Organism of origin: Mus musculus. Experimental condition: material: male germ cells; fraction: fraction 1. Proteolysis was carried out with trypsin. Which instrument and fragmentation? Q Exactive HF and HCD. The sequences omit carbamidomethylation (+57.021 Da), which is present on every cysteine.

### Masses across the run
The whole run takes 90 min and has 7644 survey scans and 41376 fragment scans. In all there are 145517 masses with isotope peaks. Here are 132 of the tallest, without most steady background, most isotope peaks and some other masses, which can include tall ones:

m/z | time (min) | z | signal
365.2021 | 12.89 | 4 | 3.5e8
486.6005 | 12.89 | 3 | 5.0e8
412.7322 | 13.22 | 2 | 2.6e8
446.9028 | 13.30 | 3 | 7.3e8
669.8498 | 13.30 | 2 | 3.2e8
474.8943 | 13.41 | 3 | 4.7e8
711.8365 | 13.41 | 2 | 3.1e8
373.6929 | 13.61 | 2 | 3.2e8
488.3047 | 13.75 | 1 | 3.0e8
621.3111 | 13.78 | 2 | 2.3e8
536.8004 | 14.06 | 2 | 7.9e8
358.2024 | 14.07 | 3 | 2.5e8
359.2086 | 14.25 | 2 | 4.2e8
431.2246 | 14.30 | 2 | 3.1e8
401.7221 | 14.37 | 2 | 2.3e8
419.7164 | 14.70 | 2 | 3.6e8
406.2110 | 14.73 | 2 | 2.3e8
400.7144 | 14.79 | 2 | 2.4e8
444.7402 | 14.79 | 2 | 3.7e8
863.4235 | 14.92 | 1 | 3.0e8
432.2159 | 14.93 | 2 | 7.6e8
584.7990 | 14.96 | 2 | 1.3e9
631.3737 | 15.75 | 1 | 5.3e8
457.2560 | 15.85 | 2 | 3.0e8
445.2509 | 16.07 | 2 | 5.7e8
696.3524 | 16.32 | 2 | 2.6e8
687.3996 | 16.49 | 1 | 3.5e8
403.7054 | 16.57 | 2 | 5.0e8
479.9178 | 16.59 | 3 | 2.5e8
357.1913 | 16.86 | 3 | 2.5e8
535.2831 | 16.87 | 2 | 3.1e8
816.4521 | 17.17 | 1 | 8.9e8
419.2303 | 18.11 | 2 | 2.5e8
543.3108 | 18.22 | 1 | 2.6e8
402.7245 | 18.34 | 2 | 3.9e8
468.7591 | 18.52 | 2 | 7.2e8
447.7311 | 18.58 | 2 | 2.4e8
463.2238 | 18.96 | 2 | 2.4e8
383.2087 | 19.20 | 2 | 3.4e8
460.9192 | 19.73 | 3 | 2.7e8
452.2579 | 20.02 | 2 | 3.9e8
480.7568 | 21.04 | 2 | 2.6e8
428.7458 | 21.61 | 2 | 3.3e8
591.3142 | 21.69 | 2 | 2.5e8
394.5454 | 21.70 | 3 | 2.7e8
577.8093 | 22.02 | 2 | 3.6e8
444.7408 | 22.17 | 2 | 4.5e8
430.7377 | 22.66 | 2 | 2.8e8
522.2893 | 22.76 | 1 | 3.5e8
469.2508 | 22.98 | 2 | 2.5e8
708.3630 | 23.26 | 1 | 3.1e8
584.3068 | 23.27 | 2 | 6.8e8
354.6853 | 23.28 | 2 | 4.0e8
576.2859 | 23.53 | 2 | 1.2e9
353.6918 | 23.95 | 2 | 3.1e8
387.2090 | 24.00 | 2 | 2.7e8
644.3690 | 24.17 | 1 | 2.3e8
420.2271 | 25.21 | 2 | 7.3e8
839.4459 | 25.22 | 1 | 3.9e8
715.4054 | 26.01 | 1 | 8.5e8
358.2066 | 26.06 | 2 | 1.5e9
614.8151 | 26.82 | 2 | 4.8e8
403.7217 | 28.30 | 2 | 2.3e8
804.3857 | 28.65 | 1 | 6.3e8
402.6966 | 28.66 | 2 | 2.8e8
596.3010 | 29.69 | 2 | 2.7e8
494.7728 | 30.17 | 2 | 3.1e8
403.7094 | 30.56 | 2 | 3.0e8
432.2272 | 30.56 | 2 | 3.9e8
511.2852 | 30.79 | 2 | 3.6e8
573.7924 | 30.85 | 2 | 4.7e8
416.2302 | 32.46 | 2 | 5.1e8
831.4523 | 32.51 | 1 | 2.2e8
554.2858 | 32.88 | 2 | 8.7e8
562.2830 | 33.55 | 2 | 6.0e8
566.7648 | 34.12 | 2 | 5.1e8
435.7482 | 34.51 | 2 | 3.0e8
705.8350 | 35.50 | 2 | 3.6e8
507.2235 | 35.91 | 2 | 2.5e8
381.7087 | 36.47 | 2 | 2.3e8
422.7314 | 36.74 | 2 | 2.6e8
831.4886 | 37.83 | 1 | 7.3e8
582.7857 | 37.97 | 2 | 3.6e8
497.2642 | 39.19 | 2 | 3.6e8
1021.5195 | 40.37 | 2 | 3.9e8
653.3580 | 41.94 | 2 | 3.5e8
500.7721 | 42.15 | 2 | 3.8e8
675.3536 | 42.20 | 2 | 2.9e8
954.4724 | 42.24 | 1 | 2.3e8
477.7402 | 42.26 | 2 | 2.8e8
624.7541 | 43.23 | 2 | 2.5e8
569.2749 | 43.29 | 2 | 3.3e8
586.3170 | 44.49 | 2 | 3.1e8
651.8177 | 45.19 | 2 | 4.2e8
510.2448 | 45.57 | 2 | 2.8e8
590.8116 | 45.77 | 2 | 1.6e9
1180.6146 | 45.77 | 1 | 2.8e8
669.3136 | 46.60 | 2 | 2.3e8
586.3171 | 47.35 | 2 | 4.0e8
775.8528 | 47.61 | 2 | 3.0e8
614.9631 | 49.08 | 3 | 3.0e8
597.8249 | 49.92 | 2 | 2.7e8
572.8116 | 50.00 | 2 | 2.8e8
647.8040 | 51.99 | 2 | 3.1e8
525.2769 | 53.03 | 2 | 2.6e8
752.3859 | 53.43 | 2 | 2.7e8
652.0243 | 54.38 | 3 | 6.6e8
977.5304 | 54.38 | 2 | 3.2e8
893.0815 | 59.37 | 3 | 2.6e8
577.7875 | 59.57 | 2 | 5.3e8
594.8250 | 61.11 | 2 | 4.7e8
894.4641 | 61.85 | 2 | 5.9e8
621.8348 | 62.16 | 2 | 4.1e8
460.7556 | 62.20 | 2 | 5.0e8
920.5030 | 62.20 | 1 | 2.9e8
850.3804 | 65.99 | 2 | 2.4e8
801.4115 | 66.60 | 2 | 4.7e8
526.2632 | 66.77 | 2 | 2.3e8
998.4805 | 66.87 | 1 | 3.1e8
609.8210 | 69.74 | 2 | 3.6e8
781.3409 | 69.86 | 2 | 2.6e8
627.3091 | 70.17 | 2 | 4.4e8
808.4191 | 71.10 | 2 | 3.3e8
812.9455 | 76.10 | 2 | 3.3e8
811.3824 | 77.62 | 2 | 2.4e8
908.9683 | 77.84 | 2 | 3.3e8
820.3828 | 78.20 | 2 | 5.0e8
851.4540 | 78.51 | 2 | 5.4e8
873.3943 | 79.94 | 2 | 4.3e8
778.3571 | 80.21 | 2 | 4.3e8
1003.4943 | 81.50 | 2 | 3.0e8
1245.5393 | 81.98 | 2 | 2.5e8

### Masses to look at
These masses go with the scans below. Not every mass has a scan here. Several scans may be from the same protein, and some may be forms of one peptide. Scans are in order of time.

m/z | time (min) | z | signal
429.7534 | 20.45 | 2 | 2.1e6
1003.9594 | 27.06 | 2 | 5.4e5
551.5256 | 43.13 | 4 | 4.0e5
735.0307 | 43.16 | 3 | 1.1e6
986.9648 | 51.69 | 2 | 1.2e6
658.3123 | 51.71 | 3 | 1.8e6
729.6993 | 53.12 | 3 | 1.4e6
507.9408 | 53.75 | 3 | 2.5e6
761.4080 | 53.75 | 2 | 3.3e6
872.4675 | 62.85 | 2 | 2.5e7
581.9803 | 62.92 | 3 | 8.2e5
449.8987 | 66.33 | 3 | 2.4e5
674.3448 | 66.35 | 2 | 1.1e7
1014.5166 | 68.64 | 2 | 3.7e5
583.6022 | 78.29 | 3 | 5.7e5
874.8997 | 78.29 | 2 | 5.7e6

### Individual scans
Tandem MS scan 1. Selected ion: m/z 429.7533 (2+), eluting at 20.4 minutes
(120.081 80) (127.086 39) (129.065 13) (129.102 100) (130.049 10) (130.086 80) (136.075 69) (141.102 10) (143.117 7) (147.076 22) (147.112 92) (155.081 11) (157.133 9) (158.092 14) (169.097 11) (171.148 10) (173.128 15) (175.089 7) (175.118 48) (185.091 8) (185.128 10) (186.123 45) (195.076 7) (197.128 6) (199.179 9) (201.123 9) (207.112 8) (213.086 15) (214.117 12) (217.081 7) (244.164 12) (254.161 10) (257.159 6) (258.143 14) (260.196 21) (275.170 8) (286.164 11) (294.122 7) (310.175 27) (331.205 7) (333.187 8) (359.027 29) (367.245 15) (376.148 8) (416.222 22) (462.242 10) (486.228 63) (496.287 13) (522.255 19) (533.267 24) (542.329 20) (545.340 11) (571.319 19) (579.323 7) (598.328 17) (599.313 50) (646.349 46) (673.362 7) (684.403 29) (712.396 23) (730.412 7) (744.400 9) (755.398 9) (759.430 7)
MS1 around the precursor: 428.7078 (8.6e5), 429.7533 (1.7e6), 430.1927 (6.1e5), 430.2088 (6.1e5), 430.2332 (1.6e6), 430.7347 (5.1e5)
Labelled peaks: 147.11: y_1, 260.20: y_2, 759.43: y_6, 486.23: b_4, 599.31: b_5, 712.40: b_6, 129.10: y_1-H2O, 130.09: y_1-NH3, 571.32: a_5, 684.40: a_6
Shortlist:
#1 VDRDILK, probability 85%
#2 other, probability 15%

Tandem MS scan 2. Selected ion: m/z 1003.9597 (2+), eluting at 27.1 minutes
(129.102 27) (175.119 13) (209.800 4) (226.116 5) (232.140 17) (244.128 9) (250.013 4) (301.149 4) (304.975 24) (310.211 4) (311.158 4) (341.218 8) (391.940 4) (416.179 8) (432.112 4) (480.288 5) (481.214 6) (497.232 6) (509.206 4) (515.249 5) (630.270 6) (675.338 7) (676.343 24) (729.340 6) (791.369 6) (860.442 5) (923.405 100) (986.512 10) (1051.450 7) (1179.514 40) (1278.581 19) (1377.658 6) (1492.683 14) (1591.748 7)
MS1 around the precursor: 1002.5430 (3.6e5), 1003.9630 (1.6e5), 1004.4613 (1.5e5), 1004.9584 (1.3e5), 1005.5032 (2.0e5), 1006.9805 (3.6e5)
Labelled peaks: 175.12: y_1, 509.21: y_4, 1051.45: y_10, 1179.51: y_12, 1278.58: y_13, 1377.66: y_14, 1492.68: y_15, 1591.75: y_16, 416.18: b_4, 515.25: b_5, 630.27: b_6, 729.34: b_7, 497.23: b_5-H2O, 301.15: internal-GN[+0.9840]K
Shortlist:
#1 DGN[+0.9840]KVDVVGATQGQAGSCSR, probability 85%
#2 other, probability 15%

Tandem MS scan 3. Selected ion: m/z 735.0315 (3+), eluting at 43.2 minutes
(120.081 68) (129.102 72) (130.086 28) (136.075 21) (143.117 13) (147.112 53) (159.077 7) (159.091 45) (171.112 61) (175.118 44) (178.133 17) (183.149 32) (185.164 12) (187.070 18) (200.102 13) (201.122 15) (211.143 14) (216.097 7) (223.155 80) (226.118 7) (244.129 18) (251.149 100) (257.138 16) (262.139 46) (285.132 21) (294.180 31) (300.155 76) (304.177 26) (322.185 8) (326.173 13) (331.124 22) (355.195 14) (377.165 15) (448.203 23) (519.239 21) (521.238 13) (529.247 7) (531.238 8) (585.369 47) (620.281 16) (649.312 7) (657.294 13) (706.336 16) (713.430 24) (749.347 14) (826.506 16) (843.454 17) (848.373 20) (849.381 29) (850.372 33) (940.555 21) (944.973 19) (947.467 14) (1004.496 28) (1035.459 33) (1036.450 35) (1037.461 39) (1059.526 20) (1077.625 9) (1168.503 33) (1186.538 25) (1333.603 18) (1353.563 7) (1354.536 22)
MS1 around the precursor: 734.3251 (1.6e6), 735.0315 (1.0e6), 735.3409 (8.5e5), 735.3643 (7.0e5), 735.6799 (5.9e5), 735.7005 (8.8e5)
Labelled peaks: 175.12: y_1, 585.37: y_5, 713.43: y_6, 826.51: y_7, 940.56: y_8, 1077.63: y_9, 251.15: b_2, 322.19: b_3, 304.18: b_3-H2O, 849.38: b_15-H2O++, 223.16: a_2
Shortlist:
#1 HLAQIGDEM[+15.9949]DHNIQPTLVR, probability 90%

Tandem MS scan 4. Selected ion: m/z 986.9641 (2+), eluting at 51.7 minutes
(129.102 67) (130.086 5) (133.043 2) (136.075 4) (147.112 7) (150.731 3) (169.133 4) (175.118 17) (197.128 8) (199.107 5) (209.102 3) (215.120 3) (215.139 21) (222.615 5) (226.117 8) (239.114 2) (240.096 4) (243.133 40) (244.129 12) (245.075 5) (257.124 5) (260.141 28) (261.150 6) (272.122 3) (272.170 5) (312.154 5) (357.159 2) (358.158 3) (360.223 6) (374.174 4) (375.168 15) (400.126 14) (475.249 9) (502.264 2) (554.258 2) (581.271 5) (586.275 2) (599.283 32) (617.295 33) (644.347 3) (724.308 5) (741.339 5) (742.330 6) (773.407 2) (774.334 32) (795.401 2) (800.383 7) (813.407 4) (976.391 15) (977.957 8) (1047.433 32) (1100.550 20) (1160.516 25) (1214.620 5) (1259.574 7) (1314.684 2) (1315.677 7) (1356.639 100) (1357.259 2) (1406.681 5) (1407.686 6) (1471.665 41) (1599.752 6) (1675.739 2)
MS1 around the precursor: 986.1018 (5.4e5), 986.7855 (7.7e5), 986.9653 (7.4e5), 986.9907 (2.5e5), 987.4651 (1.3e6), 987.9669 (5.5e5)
Labelled peaks: 175.12: y_1, 554.26: y_4, 774.33: y_6, 976.39: y_8, 1047.43: y_9, 1160.52: y_10, 1259.57: y_11, 1356.64: y_12, 1471.67: y_13, 1599.75: y_14, 800.38: y_14++, 243.13: b_2, 374.17: b_3, 502.26: b_4, 617.30: b_5, 813.41: b_7, 599.28: b_5-H2O, 795.40: b_7-H2O, 215.14: a_2, 977.96: precursor-H2O++, 169.13: internal-PV-CO, 197.13: internal-PV, 244.13: internal-KD, 260.14: internal-MK, 312.15: internal-DPV, 375.17: internal-MKD, 136.08: immonium Y
Shortlist:
#1 ELMKDPVIASDGYSYER, probability 99%

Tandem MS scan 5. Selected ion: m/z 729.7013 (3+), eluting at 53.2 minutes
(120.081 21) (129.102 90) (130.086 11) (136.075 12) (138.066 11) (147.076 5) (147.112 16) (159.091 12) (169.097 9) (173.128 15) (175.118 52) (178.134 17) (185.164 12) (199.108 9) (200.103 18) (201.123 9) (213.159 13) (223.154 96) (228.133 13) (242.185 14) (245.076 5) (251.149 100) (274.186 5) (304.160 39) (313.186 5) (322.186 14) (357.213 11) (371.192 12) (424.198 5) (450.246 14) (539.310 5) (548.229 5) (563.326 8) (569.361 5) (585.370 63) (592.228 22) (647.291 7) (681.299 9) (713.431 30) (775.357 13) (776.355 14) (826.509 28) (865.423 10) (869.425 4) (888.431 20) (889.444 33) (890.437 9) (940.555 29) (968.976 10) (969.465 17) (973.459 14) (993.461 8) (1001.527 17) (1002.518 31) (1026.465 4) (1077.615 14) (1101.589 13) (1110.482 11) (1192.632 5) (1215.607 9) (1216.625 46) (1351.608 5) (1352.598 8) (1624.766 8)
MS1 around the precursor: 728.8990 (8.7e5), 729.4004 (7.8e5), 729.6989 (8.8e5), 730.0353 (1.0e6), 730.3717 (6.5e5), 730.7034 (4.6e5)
Compared with scan 3, the neutral mass is about 15.99 Da lighter. Shared peaks include scan 3's b_2, b_3, y_1, y_5, y_6, y_7, y_8 and y_9.
Labelled peaks: 175.12: y_1, 274.19: y_2, 585.37: y_5, 713.43: y_6, 357.21: y_6++, 826.51: y_7, 940.56: y_8, 1077.62: y_9, 539.31: y_9++, 1192.63: y_10, 1624.77: y_14, 869.43: y_15++, 968.98: y_17++, 251.15: b_2, 322.19: b_3, 450.25: b_4, 563.33: b_5, 1110.48: b_10, 681.30: b_12++, 424.20: b_8-NH3++, 223.15: a_2, 185.16: internal-LV-CO, 199.11: internal-PT, 200.10: internal-AQ, 213.16: internal-LV, 228.13: internal-NI, 245.08: internal-DE, 313.19: internal-LAQ
Shortlist:
#1 HLAQIGDEMDHNIQPTLVR, probability 99%

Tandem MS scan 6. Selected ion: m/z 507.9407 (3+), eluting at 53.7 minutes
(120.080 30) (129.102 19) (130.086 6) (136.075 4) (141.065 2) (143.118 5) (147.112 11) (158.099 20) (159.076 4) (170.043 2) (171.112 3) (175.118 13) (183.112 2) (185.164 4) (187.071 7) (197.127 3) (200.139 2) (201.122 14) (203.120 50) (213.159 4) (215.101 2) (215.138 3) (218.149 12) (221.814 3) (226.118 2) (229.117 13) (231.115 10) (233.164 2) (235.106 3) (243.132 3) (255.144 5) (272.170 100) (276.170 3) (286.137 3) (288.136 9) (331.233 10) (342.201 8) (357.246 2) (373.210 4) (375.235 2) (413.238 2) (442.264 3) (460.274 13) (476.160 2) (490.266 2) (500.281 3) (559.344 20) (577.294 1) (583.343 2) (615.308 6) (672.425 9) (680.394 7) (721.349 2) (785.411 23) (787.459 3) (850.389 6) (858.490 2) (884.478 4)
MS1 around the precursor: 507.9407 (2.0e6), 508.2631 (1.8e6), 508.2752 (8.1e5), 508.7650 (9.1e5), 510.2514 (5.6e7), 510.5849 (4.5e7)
Labelled peaks: 147.11: y_1, 218.15: y_2, 331.23: y_3, 460.27: y_4, 559.34: y_5, 672.43: y_6, 858.49: y_8, 276.17: b_2, 375.24: b_3, 490.27: b_4, 577.29: b_5, 721.35: b_7, 850.39: b_8, 129.10: y_1-H2O, 130.09: y_1-NH3, 200.14: y_2-H2O, 201.12: y_2-NH3, 442.26: y_4-H2O, 615.31: y_12-NH3++, 342.20: internal-EIV, 413.24: internal-VELA, 120.08: immonium F
Shortlist:
#1 FKVDSSGEIVELAK, probability 99%

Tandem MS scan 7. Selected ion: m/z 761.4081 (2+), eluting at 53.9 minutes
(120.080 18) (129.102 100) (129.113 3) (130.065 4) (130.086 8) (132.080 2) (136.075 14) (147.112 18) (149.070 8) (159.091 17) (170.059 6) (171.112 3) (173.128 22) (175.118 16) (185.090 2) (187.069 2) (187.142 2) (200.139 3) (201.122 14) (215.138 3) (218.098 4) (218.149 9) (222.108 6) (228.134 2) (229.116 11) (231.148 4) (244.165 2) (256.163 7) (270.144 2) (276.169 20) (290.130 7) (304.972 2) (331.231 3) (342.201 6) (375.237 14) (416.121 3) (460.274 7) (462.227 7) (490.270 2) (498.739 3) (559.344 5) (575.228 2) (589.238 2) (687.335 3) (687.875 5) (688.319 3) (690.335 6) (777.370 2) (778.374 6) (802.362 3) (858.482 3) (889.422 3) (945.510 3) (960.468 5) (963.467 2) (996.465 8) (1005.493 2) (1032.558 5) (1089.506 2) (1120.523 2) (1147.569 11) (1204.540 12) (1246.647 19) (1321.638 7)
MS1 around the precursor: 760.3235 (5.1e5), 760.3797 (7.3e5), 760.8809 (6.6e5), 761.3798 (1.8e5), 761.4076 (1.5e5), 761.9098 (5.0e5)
The same neutral mass as scan 6, at another charge and at about the same time. Recurring here: scan 6's b_3, b_4, y_1, y_2, y_3, y_4, y_5 and y_8.
Labelled peaks: 147.11: y_1, 218.15: y_2, 331.23: y_3, 460.27: y_4, 559.34: y_5, 858.48: y_8, 945.51: y_9, 1032.56: y_10, 1147.57: y_11, 1246.65: y_12, 687.88: y_13++, 276.17: b_2, 375.24: b_3, 490.27: b_4, 963.47: b_9, 129.10: y_1-H2O, 130.09: y_1-NH3, 200.14: y_2-H2O, 201.12: y_2-NH3, 342.20: internal-EIV, 120.08: immonium F
Shortlist:
#1 FKVDSSGEIVELAK, probability 99%

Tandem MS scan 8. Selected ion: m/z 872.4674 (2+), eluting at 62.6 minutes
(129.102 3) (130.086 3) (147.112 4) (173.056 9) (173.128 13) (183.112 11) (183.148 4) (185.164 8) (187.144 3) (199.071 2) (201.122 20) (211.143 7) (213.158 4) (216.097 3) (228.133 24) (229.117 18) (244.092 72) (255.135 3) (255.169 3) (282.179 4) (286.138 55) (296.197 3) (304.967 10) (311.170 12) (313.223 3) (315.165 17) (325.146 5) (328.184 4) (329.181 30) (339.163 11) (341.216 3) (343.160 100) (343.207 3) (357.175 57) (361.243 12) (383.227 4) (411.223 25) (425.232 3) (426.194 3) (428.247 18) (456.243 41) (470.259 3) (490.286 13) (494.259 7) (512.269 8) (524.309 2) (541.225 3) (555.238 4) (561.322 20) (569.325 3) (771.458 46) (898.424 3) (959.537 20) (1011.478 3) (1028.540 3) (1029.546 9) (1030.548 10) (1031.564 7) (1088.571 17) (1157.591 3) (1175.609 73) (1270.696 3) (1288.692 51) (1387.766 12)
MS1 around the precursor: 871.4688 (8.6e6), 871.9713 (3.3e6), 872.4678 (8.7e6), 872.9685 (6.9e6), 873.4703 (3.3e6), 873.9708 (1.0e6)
Labelled peaks: 147.11: y_1, 361.24: y_3, 490.29: y_4, 561.32: y_5, 771.46: y_7, 959.54: y_9, 1088.57: y_10, 1175.61: y_11, 1288.69: y_12, 1387.77: y_13, 229.12: b_2, 286.14: b_3, 357.18: b_4, 456.24: b_5, 569.33: b_6, 129.10: y_1-H2O, 130.09: y_1-NH3, 428.25: y_8-NH3++, 1157.59: y_11-H2O, 339.16: b_4-H2O, 201.12: a_2, 329.18: a_4, 173.06: internal-DG, 183.15: internal-PI-CO, 185.16: internal-VI-CO, 211.14: internal-PI, 213.16: internal-VI, 228.13: internal-GAV, 244.09: internal-DGA, 282.18: internal-PIA, 341.22: internal-GAVI, 343.16: internal-DGAV, 383.23: internal-TPIA, 411.22: internal-PIAE, 512.27: internal-PIAET
Shortlist:
#1 IDGAVISESTPIAETIK, probability 99%

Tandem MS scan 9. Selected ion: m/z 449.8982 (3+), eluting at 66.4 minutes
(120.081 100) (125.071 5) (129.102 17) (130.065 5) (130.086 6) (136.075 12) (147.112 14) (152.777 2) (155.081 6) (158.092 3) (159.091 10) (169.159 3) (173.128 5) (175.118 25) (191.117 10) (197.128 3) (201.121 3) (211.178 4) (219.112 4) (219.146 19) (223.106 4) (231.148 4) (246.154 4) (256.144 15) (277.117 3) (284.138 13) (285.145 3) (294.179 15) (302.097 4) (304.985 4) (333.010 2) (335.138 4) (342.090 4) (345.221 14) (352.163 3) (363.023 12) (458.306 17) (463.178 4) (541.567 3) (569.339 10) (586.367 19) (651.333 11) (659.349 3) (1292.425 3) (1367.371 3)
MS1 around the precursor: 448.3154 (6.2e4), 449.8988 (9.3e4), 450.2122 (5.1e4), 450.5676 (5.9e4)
Labelled peaks: 175.12: y_1, 246.15: y_2, 345.22: y_3, 458.31: y_4, 586.37: y_5, 219.11: b_2, 463.18: b_4, 158.09: y_1-NH3, 569.34: y_5-NH3, 191.12: a_2, 277.12: internal-FE, 302.10: internal-DDA, 120.08: immonium F
Shortlist:
#1 AFEDDAIQLVAR, probability 99%

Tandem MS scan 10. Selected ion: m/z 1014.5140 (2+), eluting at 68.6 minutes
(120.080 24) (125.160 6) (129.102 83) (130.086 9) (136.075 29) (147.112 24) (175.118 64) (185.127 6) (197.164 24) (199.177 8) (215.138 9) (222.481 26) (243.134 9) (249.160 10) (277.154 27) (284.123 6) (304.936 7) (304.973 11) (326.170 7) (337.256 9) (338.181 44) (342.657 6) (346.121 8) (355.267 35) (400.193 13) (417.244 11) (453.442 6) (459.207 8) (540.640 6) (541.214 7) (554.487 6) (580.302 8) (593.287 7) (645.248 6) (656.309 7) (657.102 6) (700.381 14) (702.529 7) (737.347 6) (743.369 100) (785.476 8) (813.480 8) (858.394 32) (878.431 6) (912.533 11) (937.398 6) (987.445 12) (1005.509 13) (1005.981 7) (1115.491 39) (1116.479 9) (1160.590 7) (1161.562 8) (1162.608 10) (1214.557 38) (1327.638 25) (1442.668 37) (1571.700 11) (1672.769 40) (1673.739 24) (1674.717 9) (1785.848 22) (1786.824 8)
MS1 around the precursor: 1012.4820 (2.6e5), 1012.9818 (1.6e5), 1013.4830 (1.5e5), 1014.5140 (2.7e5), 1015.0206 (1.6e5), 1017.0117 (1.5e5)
Labelled peaks: nothing assigned
Shortlist: unidentified

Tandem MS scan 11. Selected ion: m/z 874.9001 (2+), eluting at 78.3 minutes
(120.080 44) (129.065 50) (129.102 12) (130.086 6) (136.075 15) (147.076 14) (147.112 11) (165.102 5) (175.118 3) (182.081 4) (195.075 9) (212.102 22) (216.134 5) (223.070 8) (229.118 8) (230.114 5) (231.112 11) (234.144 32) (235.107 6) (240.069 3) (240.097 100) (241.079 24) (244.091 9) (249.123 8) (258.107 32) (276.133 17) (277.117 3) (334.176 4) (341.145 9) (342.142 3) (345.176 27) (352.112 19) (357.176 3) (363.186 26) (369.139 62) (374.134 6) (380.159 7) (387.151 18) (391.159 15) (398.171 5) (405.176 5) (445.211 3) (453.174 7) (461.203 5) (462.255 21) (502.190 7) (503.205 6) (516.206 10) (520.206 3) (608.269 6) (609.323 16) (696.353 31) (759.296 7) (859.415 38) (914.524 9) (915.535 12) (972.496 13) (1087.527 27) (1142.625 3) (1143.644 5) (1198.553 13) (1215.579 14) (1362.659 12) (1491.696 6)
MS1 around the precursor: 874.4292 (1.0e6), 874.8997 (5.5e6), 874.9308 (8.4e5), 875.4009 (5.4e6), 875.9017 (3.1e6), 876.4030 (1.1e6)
Labelled peaks: 147.11: y_1, 234.14: y_2, 363.19: y_3, 462.26: y_4, 609.32: y_5, 696.35: y_6, 859.42: y_7, 972.50: y_8, 1087.53: y_9, 1215.58: y_10, 1362.66: y_11, 1491.70: y_12, 258.11: b_2, 387.15: b_3, 129.10: y_1-H2O, 130.09: y_1-NH3, 216.13: y_2-H2O, 345.18: y_3-H2O, 1198.55: y_10-NH3, 240.10: b_2-H2O, 241.08: b_2-NH3, 369.14: b_3-H2O, 516.21: b_4-H2O, 759.30: b_6-H2O, 230.11: a_2, 229.12: internal-DI, 235.11: internal-SF, 244.09: internal-QD, 249.12: internal-EF-CO, 276.13: internal-FQ, 277.12: internal-EF, 334.18: internal-SFV, 357.18: internal-QDI, 380.16: internal-YSF-H2O, 391.16: internal-FQD, 398.17: internal-YSF, 405.18: internal-QEF, 520.21: internal-EFQD, 120.08: immonium F, 136.08: immonium Y
Shortlist:
#1 EQEFQDIYSFVESK, probability 99%

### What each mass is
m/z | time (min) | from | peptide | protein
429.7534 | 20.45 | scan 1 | VDRDILK | Tmpo
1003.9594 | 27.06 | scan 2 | DGN[+0.9840]KVDVVGATQGQAGSCSR | Eif4b
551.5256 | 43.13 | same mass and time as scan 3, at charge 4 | HLAQIGDEM[+15.9949]DHNIQPTLVR | Bid
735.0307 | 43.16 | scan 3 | HLAQIGDEM[+15.9949]DHNIQPTLVR | Bid
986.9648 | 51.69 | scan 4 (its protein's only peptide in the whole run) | ELMKDPVIASDGYSYER | Wdsub1 (rests on one peptide)
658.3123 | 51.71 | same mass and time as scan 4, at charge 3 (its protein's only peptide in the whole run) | ELMKDPVIASDGYSYER | Wdsub1 (rests on one peptide)
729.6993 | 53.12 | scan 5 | HLAQIGDEMDHNIQPTLVR | Bid
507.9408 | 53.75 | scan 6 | FKVDSSGEIVELAK | Myg1
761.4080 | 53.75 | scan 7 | FKVDSSGEIVELAK | Myg1
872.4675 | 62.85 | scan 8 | IDGAVISESTPIAETIK | Tmpo
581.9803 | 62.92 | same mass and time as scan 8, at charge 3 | IDGAVISESTPIAETIK | Tmpo
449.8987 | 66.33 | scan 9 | AFEDDAIQLVAR | Orc1
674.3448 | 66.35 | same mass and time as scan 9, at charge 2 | AFEDDAIQLVAR | Orc1
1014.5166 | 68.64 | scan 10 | unknown | -
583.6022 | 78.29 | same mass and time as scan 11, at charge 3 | EQEFQDIYSFVESK | Orc1
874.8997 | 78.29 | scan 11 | EQEFQDIYSFVESK | Orc1

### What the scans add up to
- Scans 1 and 8: 2 peptides of Lamina-associated polypeptide 2, isoforms beta/delta/epsilon/gamma (Tmpo, Q61029). These scans cover residues 269-285 and 339-345 of its 452 residues.
- Scans 9 and 11: 2 peptides of Origin recognition complex subunit 1 (Orc1, Q9Z1N2). These scans cover residues 487-500 and 678-689 of its 840 residues.